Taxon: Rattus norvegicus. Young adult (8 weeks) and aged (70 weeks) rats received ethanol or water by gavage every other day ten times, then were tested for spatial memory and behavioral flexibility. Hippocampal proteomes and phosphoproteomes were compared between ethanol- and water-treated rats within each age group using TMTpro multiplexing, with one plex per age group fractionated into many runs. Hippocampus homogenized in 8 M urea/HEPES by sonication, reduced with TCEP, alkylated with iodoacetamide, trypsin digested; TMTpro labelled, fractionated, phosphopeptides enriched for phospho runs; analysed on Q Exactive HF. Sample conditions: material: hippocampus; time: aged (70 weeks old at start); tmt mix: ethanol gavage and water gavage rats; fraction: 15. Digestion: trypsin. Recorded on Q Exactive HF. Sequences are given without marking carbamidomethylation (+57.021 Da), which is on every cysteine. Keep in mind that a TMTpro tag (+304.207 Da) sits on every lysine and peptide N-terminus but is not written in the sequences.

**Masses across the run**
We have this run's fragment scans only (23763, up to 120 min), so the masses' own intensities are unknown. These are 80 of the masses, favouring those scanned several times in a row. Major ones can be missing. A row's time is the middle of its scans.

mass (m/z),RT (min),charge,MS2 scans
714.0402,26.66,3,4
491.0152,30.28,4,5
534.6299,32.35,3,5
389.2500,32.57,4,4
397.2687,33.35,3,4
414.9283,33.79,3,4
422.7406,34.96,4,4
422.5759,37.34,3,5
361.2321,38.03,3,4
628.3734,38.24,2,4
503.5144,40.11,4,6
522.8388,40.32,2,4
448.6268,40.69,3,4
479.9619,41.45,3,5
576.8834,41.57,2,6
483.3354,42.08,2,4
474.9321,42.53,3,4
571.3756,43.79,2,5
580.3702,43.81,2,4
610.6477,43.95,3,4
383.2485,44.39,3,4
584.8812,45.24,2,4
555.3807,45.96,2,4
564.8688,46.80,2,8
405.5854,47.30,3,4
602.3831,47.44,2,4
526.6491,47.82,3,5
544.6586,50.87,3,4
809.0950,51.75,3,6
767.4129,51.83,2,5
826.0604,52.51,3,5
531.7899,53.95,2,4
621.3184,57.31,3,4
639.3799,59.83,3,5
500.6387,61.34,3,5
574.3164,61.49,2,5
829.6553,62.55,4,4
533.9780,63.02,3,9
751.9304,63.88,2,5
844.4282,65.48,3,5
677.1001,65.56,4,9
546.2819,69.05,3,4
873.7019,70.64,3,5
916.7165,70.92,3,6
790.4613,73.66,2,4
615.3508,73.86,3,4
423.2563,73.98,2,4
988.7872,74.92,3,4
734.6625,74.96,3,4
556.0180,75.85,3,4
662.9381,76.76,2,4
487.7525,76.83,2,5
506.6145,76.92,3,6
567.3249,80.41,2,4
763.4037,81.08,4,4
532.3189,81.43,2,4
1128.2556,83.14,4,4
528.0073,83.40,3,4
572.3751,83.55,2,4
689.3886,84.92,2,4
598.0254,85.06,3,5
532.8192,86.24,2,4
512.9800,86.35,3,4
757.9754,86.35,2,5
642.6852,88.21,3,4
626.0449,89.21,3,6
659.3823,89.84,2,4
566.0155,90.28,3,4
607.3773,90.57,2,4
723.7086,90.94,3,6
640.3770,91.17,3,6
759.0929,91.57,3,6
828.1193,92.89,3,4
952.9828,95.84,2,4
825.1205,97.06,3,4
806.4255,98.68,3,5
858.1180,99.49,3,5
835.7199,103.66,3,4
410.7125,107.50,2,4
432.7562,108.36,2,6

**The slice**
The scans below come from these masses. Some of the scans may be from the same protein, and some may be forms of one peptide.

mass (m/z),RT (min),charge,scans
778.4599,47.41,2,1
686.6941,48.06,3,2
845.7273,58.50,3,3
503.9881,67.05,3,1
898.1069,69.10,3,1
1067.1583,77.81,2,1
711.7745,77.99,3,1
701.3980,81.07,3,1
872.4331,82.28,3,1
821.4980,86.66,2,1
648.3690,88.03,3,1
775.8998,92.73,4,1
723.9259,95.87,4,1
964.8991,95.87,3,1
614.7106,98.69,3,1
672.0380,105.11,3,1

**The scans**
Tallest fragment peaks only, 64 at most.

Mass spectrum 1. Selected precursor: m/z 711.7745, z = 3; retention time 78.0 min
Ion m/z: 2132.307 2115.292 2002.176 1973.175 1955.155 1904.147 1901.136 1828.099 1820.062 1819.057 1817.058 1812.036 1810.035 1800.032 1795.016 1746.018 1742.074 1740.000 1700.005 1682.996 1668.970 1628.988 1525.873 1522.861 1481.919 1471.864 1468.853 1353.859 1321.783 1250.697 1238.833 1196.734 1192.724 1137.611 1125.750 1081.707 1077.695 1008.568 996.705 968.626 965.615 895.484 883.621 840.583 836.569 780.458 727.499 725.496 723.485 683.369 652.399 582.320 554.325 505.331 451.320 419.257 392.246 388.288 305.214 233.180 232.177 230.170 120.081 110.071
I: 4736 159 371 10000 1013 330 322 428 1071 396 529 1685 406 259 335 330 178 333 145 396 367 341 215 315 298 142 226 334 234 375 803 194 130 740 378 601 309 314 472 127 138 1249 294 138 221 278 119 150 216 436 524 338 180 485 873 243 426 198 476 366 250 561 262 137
Peak assignments: y1 = 451.320; y2 = 883.621; y3 = 996.705; y4 = 1125.750; y5 = 1238.833; y6 = 1353.859; y7 = 1481.919; y8 = 1628.988; y9 = 1742.074; b1 = 392.246; b2 = 505.331; b3 = 652.399; b4 = 780.458; b5 = 895.484; b6 = 1008.568; b7 = 1137.611; b8 = 1250.697; b9 = 1682.996; imm. F = 120.081; intact tag = 305.214
Likeliest peptide: SLFQDLELKK
Conf.: high, 99%

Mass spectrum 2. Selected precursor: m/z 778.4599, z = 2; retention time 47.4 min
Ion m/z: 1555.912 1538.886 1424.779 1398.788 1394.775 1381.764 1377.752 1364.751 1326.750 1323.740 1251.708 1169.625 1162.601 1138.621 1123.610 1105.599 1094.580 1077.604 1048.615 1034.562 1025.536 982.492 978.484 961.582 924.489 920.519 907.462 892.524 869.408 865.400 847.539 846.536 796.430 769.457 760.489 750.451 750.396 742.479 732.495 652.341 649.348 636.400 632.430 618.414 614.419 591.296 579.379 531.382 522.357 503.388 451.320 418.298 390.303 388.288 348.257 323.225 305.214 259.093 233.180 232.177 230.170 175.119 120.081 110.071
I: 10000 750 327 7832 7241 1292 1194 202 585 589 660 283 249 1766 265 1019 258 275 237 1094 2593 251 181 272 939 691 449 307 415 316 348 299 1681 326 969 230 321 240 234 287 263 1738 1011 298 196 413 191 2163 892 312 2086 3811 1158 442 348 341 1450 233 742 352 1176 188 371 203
Peak assignments: y1 = 451.320; y2 = 522.357; y3 = 636.400; y4 = 796.430; y5 = 924.489; y6 = 1025.536; y7 = 1138.621; b1 = 418.298; b2 = 531.382; b3 = 632.430; b4 = 760.489; b5 = 920.519; b6 = 1034.562; b7 = 1105.599; y5-NH3 = 907.462; b3-H2O = 614.419; b4-H2O = 742.479; a1 = 390.303; a2 = 503.388; a4 = 732.495; a5 = 892.524; a7 = 1077.604; precursor-H2O(2+) = 769.457; precursor = 1555.912; intact tag = 305.214
Likeliest peptide: LITQCNAK
Conf.: high, 99%

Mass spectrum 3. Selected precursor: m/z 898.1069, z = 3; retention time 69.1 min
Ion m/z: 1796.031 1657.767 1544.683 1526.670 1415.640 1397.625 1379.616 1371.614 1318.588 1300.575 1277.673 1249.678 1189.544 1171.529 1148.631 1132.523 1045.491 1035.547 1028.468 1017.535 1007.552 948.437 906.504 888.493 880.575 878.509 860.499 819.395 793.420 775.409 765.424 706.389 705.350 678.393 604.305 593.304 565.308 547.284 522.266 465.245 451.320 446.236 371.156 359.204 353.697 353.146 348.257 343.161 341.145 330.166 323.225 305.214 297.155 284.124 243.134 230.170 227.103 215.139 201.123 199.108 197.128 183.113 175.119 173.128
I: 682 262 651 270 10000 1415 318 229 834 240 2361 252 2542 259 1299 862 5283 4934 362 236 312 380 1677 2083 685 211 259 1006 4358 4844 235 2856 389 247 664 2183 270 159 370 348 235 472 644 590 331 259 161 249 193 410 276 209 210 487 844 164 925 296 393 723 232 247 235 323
Peak assignments: y1 = 175.119; y3 = 359.204; y4 = 446.236; y5 = 547.284; y6 = 604.305; y7 = 705.350; y8 = 819.395; y9 = 948.437; y10 = 1045.491; y11 = 1132.523; y12 = 1189.544; y13 = 1318.588; y14 = 1415.640; y15 = 1544.683; y16 = 1657.767; b1 = 465.245; b2 = 522.266; b3 = 593.304; b4 = 706.389; b5 = 793.420; b6 = 906.504; b7 = 1035.547; b8 = 1148.631; b9 = 1277.673; y10-NH3 = 1028.468; y12-H2O = 1171.529; y13-H2O = 1300.575; y14-H2O = 1397.625; y15-H2O = 1526.670; b5-H2O = 775.409; b6-H2O = 888.493; b7-H2O = 1017.535; a3 = 565.308; a4 = 678.393; a5 = 765.424; a6 = 878.509; a7 = 1007.552; a9 = 1249.678; internal-LS-CO = 173.128; internal-LS-H2O = 183.113; internal-EP-CO = 199.108; internal-LS = 201.123; internal-LE-CO = 215.139; internal-EP = 227.103; internal-LE = 243.134; internal-PEG = 284.124; internal-SLE = 330.166; internal-PEN = 341.145; internal-GTSP = 343.161; internal-PEGS = 371.156; intact tag = 305.214
Likeliest peptide: CGALSLELEPEGSPENTGTSPSR
Conf.: high, 99%

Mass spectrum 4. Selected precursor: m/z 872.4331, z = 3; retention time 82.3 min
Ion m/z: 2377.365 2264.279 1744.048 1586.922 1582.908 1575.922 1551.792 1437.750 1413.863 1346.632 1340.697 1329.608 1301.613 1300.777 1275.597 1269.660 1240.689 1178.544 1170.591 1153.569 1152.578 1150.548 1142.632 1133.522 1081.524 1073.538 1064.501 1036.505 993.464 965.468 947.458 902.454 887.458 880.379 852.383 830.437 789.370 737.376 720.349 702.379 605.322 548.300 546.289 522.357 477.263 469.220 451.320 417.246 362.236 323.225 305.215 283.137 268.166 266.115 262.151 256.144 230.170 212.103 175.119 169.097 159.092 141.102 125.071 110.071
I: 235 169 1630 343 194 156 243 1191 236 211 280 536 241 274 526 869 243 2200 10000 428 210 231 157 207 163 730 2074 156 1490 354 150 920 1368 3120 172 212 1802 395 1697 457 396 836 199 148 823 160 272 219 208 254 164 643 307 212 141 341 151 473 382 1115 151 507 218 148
Peak assignments: y1 = 175.119; y3 = 417.246; y4 = 546.289; y6 = 702.379; y7 = 830.437; y8 = 887.458; y9 = 1073.538; y10 = 1170.591; y11 = 1269.660; y12 = 1340.697; y13 = 1437.750; y14 = 1551.792; b1 = 362.236; b2 = 477.263; b3 = 548.300; b4 = 605.322; b5 = 720.349; b6 = 880.379; b7 = 993.464; b8 = 1064.501; b9 = 1178.544; b10 = 1275.597; b11 = 1346.632; y10-H2O = 1152.578; y10-NH3 = 1153.569; b11-NH3 = 1329.608; a6 = 852.383; a7 = 965.468; a8 = 1036.505; a9 = 1150.548; internal-PA-CO = 141.102; internal-PA = 169.097; internal-NP = 212.103; internal-PAV = 268.166; internal-PWGQ = 469.220; imm. W = 159.092; intact tag = 305.215
Likeliest peptide: GN[Deamidated]AGDCLANPAVPWGQGVEIER
Conf.: high, 99%

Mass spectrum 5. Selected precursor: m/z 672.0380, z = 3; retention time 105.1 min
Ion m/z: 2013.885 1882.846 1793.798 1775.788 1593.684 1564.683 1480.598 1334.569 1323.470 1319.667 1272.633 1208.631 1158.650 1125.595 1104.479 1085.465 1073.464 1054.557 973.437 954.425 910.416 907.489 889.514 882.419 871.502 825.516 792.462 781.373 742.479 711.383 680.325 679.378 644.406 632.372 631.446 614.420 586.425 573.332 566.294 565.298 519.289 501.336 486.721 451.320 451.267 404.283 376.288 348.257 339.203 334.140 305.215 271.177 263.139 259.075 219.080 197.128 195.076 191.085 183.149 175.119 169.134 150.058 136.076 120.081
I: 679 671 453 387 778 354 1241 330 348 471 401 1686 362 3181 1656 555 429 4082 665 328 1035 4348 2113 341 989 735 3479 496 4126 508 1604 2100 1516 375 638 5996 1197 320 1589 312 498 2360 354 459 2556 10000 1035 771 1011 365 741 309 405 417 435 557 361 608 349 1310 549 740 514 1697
Peak assignments: y1 = 175.119; y3 = 451.267; y4 = 566.294; y5 = 679.378; y6 = 792.462; y7 = 907.489; y8 = 1054.557; y9 = 1125.595; y10 = 1272.633; b1 = 404.283; b2 = 501.336; b3 = 614.420; b4 = 742.479; b5 = 889.514; y2-NH3 = 271.177; y10-CH4SO = 1208.631; b5-CH4SO = 825.516; b5-H2O = 871.502; b8-CH4SO = 1158.650; a1 = 376.288; a3 = 586.425; internal-M[Oxidation]A-CO = 191.085; internal-M[Oxidation]A = 219.080; internal-AFD = 334.140; internal-PLQ = 339.203; imm. F = 120.081; imm. Y = 136.076; intact tag = 305.215
Likeliest peptide: VPLQM[Oxidation]AFDLIDYLR
Conf.: high, 99%

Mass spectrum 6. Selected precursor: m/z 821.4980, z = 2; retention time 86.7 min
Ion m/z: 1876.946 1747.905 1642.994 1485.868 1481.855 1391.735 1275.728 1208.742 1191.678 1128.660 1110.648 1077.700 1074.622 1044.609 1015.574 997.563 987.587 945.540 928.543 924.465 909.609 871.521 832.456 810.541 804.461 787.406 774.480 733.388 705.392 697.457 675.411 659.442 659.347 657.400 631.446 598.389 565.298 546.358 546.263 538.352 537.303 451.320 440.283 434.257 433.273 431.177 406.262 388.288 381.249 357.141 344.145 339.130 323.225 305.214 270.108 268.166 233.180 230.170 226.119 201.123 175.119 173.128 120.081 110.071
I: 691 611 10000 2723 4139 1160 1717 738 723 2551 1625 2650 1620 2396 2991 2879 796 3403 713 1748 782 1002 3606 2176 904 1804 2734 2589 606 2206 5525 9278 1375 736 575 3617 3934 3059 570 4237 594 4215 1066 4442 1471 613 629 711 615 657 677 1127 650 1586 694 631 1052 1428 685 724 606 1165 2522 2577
Peak assignments: y1 = 451.320; y2 = 598.389; y3 = 697.457; y4 = 810.541; y5 = 909.609; y7 = 1077.700; y8 = 1208.742; b1 = 434.257; b2 = 565.298; b4 = 733.388; b5 = 832.456; b6 = 945.540; b7 = 1044.609; b8 = 1191.678; a1 = 406.262; a2 = 537.303; a4 = 705.392; a5 = 804.461; internal-PAV = 268.166; internal-PAVL = 381.249; imm. F = 120.081; intact tag = 305.214
Likeliest peptide: EMPAVLVFK
Conf.: high, 99%

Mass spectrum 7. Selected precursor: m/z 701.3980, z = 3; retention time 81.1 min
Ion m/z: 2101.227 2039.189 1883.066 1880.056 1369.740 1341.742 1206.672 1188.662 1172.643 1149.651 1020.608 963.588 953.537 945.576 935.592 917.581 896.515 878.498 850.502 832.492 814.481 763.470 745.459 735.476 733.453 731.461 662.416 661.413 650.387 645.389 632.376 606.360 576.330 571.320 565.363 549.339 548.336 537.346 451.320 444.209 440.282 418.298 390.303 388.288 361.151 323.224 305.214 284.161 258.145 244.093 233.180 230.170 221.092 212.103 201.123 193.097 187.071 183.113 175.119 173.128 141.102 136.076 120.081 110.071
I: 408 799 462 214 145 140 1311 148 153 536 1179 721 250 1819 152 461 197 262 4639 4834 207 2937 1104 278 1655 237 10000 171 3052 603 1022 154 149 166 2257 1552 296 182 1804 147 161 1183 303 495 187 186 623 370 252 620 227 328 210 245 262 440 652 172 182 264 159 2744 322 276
Peak assignments: y1 = 451.320; y2 = 565.363; y3 = 662.416; y4 = 733.453; y5 = 896.515; y6 = 953.537; b1 = 418.298; b2 = 549.339; b3 = 650.387; b4 = 763.470; b5 = 850.502; b6 = 963.588; b7 = 1020.608; b8 = 1149.651; b9 = 1206.672; b10 = 1369.740; y2-NH3 = 548.336; y3-NH3 = 645.389; b3-H2O = 632.376; b4-H2O = 745.459; b5-H2O = 832.492; b6-H2O = 945.576; b9-H2O = 1188.662; a1 = 390.303; a4 = 735.476; a6 = 935.592; a10 = 1341.742; internal-IS-CO = 173.128; internal-IS-H2O = 183.113; internal-GE = 187.071; internal-GY-CO = 193.097; internal-IS = 201.123; internal-PN = 212.103; internal-GY = 221.092; internal-GEG = 244.093; internal-SIG = 258.145; imm. Y = 136.076; intact tag = 305.214
Likeliest peptide: IMTISIGEGYAPNK
Conf.: high, 99%

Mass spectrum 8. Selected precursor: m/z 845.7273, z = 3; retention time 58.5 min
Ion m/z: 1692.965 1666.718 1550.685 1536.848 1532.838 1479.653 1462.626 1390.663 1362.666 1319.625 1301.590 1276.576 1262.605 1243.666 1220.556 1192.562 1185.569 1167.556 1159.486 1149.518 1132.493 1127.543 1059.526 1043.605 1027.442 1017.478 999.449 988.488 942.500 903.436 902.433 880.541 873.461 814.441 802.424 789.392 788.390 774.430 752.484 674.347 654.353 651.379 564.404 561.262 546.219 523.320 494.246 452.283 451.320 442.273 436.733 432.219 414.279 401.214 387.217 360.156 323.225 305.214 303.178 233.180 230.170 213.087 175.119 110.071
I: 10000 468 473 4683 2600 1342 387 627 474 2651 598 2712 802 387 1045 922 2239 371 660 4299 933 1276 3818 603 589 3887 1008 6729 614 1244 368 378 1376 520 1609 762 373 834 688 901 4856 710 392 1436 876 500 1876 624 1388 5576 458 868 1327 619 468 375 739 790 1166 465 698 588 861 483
Peak assignments: y1 = 175.119; y2 = 303.178; y3 = 432.219; y4 = 561.262; y5 = 674.347; y6 = 788.390; y7 = 902.433; b1 = 442.273; b3 = 654.353; b4(2+) = 401.214; b5(2+) = 436.733; b6(2+) = 494.246; y8-NH3 = 999.449; a1 = 414.279; internal-PDF = 360.156; internal-PDFAD = 546.219; imm. H = 110.071; intact tag = 305.214
Likeliest peptide: HPDFADACGLMNNNIEEQR
Conf.: high, 99%

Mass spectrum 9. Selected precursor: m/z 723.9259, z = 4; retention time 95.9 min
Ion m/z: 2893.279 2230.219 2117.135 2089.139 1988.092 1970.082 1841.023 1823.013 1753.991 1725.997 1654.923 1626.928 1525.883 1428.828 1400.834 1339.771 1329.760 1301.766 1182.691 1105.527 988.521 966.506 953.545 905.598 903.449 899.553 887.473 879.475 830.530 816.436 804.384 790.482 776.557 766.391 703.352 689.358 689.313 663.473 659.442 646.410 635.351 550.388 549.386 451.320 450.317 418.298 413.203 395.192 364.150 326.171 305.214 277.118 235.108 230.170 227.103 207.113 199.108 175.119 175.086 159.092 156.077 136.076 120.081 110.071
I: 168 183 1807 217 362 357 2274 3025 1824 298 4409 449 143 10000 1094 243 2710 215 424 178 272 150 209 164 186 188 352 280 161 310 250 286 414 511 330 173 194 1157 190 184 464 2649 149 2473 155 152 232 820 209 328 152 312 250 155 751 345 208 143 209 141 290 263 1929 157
Peak assignments: y1 = 451.320; y2 = 550.388; y3 = 663.473; y4 = 776.557; y5 = 905.598; b9 = 1182.691; b10 = 1329.760; b11 = 1428.828; b12 = 1525.883; b13 = 1654.923; b14 = 1753.991; b15 = 1841.023; b16 = 1988.092; b17 = 2117.135; b18 = 2230.219; b15-H2O = 1823.013; b16-H2O = 1970.082; a10 = 1301.766; a11 = 1400.834; a13 = 1626.928; a14 = 1725.997; a17 = 2089.139; internal-PE-CO = 199.108; internal-SF-CO = 207.113; internal-PE = 227.103; internal-SF = 235.108; internal-FE = 277.118; internal-VPE = 326.171; internal-SFE = 364.150; internal-PEVS = 413.203; internal-PEVSFE = 689.313; imm. F = 120.081; intact tag = 305.214
Likeliest peptide: NATGPRPALFVPEVSFELLVK
Conf.: high, 99%

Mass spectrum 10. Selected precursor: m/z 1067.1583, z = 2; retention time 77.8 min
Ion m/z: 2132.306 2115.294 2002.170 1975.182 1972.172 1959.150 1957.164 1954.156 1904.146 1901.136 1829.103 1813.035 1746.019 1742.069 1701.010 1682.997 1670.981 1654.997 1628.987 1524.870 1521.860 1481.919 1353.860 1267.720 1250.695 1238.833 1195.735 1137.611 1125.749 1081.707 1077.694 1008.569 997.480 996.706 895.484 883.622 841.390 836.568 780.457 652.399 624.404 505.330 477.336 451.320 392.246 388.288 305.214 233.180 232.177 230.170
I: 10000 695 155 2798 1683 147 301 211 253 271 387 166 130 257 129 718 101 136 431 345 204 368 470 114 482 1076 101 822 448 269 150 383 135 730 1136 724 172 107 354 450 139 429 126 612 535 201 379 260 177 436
The same neutral mass as scan 1, in a different charge state and at about the same time. Recurring here: that scan's y2, y3, y4, y5, y6, y7, y8 and y9.
Peak assignments: y1 = 451.320; y2 = 883.622; y3 = 996.706; y4 = 1125.749; y5 = 1238.833; y6 = 1353.860; y7 = 1481.919; y8 = 1628.987; y9 = 1742.069; b1 = 392.246; b2 = 505.330; b3 = 652.399; b4 = 780.457; b5 = 895.484; b6 = 1008.569; b7 = 1137.611; b8 = 1250.695; b9 = 1682.997; a2 = 477.336; a3 = 624.404; a9 = 1654.997; intact tag = 305.214
Likeliest peptide: SLFQDLELKK
Conf.: high, 99%

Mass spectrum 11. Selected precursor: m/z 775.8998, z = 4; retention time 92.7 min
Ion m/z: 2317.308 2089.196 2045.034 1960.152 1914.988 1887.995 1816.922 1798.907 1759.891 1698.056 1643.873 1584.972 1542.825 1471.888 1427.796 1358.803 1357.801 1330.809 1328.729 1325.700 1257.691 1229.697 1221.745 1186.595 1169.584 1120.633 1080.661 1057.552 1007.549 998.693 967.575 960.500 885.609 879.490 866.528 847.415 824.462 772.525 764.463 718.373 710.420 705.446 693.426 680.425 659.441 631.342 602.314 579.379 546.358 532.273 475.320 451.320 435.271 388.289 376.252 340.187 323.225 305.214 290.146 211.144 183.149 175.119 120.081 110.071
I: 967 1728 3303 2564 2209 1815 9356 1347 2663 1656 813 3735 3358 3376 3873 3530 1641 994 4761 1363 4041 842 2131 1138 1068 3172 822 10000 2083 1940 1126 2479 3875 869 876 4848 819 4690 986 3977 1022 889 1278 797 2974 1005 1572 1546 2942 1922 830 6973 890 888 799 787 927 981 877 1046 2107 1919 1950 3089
Peak assignments: y1 = 175.119; y2 = 290.146; y4 = 532.273; y5 = 631.342; y6 = 718.373; y7 = 847.415; y8 = 960.500; y9 = 1057.552; y10 = 1186.595; b1 = 376.252; b2 = 475.320; b3 = 546.358; b4 = 693.426; b5 = 764.463; b6 = 879.490; b7 = 1007.549; b8 = 1120.633; b9 = 1257.691; b10 = 1328.729; b11 = 1427.796; b12 = 1542.825; b13 = 1643.873; b16 = 1914.988; b15-NH3 = 1798.907; a9 = 1229.697; internal-PL-CO = 183.149; internal-PL = 211.144; internal-EPL = 340.187; imm. H = 110.071; imm. F = 120.081; intact tag = 305.214
Likeliest peptide: AVAFADQLHAVDTDGVEPLESVLEDR
Conf.: high, 99%
Likely also present: QLILLLCSEENMQK, charge 3, m/z 776.44; its peaks: y1 = 451.320; y2 = 579.379; b3 = 659.441; y3 = 710.420; b4 = 772.525; y4 = 824.462; b5 = 885.609; b6 = 998.693; y7 = 1169.584

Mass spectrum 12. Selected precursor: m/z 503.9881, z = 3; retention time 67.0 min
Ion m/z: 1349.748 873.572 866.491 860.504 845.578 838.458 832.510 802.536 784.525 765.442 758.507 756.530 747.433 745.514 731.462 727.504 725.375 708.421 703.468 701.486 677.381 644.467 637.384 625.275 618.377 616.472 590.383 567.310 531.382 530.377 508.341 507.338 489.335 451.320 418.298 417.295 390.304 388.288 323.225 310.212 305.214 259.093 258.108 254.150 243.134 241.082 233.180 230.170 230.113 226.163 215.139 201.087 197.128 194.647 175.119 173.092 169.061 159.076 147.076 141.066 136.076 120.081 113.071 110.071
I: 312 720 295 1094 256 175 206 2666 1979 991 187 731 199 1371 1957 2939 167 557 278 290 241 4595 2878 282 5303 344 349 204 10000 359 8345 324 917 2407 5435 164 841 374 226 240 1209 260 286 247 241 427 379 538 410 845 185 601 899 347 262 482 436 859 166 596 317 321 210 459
Peak assignments: y1 = 451.320; y1(2+) = 226.163; y2 = 508.341; y3 = 637.384; y4 = 708.421; y5 = 765.442; y6 = 866.491; b1 = 418.298; b2 = 531.382; b3 = 644.467; b4 = 745.514; b5 = 802.536; b6 = 873.572; y5-H2O = 747.433; b4-H2O = 727.504; b5-H2O = 784.525; a1 = 390.304; a3 = 616.472; a6 = 845.578; internal-TG-H2O = 141.066; internal-TG = 159.076; internal-AE-CO = 173.092; internal-LT-H2O = 197.128; internal-AE = 201.087; internal-LT = 215.139; internal-TGA = 230.113; internal-GAE = 258.108; intact tag = 305.214
Likeliest peptide: LILTGAEGK
Conf.: high, 99%

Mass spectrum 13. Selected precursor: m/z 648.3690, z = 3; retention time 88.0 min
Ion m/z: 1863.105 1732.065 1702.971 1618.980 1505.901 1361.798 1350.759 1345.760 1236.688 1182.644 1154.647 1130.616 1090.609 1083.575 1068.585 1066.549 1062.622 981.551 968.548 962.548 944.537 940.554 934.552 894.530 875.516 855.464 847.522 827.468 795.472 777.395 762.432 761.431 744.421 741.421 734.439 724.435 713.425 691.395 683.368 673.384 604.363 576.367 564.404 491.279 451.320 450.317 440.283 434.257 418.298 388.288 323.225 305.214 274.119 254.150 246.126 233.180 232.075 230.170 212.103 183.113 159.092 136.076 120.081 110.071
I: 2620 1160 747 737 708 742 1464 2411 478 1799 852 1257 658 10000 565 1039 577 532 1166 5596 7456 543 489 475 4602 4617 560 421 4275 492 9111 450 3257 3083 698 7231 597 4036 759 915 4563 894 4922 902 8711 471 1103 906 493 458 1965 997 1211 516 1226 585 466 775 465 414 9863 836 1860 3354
Peak assignments: y1 = 451.320; y2 = 564.404; y3 = 724.435; y4 = 795.472; y5 = 981.551; y6 = 1068.585; b1 = 434.257; b2 = 491.279; b3 = 604.363; b4 = 691.395; b5 = 762.432; b6 = 875.516; b7 = 962.548; b4-H2O = 673.384; b5-H2O = 744.421; b7-H2O = 944.537; b8-H2O = 1130.616; a3 = 576.367; a5 = 734.439; a6 = 847.522; a7 = 934.552; internal-AC = 232.075; internal-SW-CO = 246.126; internal-SW = 274.119; imm. W = 159.092; intact tag = 305.214
Likeliest peptide: EGLSALSWACLK
Conf.: high, 99%

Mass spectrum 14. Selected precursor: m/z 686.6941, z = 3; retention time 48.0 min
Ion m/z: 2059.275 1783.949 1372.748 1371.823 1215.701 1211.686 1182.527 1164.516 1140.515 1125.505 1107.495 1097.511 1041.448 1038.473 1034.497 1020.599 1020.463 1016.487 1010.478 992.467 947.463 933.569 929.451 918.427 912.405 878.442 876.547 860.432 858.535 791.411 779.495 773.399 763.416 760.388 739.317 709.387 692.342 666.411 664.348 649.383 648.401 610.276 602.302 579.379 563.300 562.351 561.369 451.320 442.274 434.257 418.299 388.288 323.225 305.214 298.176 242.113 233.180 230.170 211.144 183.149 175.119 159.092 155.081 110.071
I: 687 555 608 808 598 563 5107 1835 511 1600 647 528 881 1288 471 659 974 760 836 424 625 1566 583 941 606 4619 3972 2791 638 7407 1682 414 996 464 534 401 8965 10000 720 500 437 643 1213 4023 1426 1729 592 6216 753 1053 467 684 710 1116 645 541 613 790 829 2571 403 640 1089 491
Peak assignments: y1 = 451.320; y2 = 579.379; y3 = 666.411; y4 = 779.495; y5 = 876.547; y6 = 933.569; y7 = 1020.599; b1 = 434.257; b2 = 563.300; b3 = 692.342; b4 = 791.411; b5 = 878.442; b6 = 1038.473; b7 = 1125.505; b8 = 1182.527; y2-H2O = 561.369; y2-NH3 = 562.351; y3-H2O = 648.401; y3-NH3 = 649.383; y5-H2O = 858.535; b4-H2O = 773.399; b5-H2O = 860.432; b6-H2O = 1020.463; b7-H2O = 1107.495; b8-H2O = 1164.516; a3 = 664.348; a4 = 763.416; a6 = 1010.478; a7 = 1097.511; internal-GP = 155.081; internal-PL-CO = 183.149; internal-PL = 211.144; internal-SGP = 242.113; internal-PLS = 298.176; intact tag = 305.214
Likeliest peptide: EEEVSCSGPLSQK
Conf.: high, 99%

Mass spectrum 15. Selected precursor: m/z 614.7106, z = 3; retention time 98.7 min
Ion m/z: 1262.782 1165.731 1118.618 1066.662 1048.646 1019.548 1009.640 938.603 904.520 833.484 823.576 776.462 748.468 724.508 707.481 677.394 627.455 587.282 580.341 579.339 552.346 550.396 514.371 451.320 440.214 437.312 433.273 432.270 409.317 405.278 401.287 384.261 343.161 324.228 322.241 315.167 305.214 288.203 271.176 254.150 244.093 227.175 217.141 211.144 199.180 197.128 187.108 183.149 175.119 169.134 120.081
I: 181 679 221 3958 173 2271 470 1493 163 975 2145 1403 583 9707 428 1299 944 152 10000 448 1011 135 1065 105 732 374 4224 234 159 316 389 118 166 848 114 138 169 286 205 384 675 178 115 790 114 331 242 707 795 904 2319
Peak assignments: y1 = 175.119; y2 = 288.203; y3 = 401.287; y4 = 514.371; y5 = 627.455; y6 = 724.508; y7 = 823.576; y8 = 938.603; y9 = 1009.640; y10 = 1066.662; y11 = 1165.731; y12 = 1262.782; b1 = 433.273; b2 = 580.341; b3 = 677.394; b4 = 776.462; b5 = 833.484; b6 = 904.520; b7 = 1019.548; b8 = 1118.618; y2-NH3 = 271.176; y3-NH3 = 384.261; y6-NH3 = 707.481; y10-H2O = 1048.646; a1 = 405.278; a2 = 552.346; a4 = 748.468; internal-PV-CO = 169.134; internal-PL-CO = 183.149; internal-PV = 197.128; internal-LL-CO = 199.180; internal-PL = 211.144; internal-LL = 227.175; internal-GAD = 244.093; internal-PVG = 254.150; internal-PLL = 324.228; internal-VGAD = 343.161; internal-PLLI = 437.312; internal-PVGAD = 440.214; internal-PLLIL = 550.396; imm. F = 120.081; intact tag = 305.214
Likeliest peptide: QFPVGADVPLLILR
Conf.: high, 99%

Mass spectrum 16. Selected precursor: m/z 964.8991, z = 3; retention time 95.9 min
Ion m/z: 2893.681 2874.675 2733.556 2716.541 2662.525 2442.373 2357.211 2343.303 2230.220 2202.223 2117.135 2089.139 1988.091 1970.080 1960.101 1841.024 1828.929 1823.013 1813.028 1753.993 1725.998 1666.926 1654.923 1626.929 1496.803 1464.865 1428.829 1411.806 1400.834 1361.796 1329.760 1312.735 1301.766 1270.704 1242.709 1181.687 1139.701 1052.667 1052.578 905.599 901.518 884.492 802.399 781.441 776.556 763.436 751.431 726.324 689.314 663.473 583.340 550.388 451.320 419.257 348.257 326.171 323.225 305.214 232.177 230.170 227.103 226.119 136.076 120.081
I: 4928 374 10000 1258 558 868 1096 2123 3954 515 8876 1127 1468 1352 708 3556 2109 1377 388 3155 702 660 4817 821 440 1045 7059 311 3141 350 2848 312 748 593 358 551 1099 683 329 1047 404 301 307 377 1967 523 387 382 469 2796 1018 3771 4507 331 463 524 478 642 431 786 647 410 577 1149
The same neutral mass as scan 9, at another charge and at about the same time. Shared peaks include scan 9's b16, b17, b18, y1, y2, y3, y4 and y5.
Peak assignments: y1 = 451.320; y2 = 550.388; y3 = 663.473; y4 = 776.556; y5 = 905.599; y6 = 1052.667; y7 = 1139.701; y10 = 1464.865; b1 = 419.257; b6 = 901.518; b10 = 1329.760; b11 = 1428.829; b13 = 1654.923; b14 = 1753.993; b15 = 1841.024; b16 = 1988.091; b17 = 2117.135; b18 = 2230.220; b19 = 2343.303; b20 = 2442.373; b6-NH3 = 884.492; b8-NH3 = 1052.578; b9-NH3(2+) = 583.340; b10-NH3 = 1312.735; b11-NH3 = 1411.806; b15-H2O = 1823.013; b16-H2O = 1970.080; a10 = 1301.766; a11 = 1400.834; a13 = 1626.929; a14 = 1725.998; a15 = 1813.028; a16 = 1960.101; a17 = 2089.139; a18 = 2202.223; internal-PE = 227.103; internal-VPE = 326.171; internal-PEVSFE = 689.314; imm. F = 120.081; intact tag = 305.214
Likeliest peptide: NATGPRPALFVPEVSFELLVK
Conf.: high, 99%

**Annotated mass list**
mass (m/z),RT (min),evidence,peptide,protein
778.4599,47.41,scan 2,LITQCNAK,Ptprg
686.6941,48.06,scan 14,EEEVSCSGPLSQK,Anapc5
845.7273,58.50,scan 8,HPDFADACGLMNNNIEEQR,Dnm1l
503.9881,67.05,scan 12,LILTGAEGK,Anapc5
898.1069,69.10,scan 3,CGALSLELEPEGSPENTGTSPSR,Hspa12b
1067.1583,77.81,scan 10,SLFQDLELKK,Gria2
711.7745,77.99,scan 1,SLFQDLELKK,Gria2
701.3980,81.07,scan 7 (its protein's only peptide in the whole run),IMTISIGEGYAPNK,Pkp2 (or a close relative) (rests on one peptide)
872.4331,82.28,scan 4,GN[Deamidated]AGDCLANPAVPWGQGVEIER,Gria2
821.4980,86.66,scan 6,EMPAVLVFK,Tmx3
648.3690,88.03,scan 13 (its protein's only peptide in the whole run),EGLSALSWACLK,Tanc1 (rests on one peptide)
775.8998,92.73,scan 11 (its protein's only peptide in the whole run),AVAFADQLHAVDTDGVEPLESVLEDR,Gatc (rests on one peptide)
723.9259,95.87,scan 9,NATGPRPALFVPEVSFELLVK,Dnm1l
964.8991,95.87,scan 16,NATGPRPALFVPEVSFELLVK,Dnm1l
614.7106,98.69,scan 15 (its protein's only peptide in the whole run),QFPVGADVPLLILR,Magi3 (rests on one peptide)
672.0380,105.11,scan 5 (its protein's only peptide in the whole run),VPLQM[Oxidation]AFDLIDYLR,Lnpep (rests on one peptide)

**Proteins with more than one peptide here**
- Scans 1, 4 and 10: 2 peptides of Glutamate receptor 2 (Gria2, P19491). These scans cover residues 194-203 and 325-346 of its 883 residues.
- Scans 8, 9 and 16: 2 peptides of Dynamin-1-like protein (Dnm1l, O35303). These scans cover residues 411-431 and 511-529 of its 755 residues.
- Scans 12 and 14: 2 peptides of Anaphase-promoting complex subunit 5 (Anapc5, A1L1K3). These scans cover residues 183-195 and 266-274 of its 727 residues.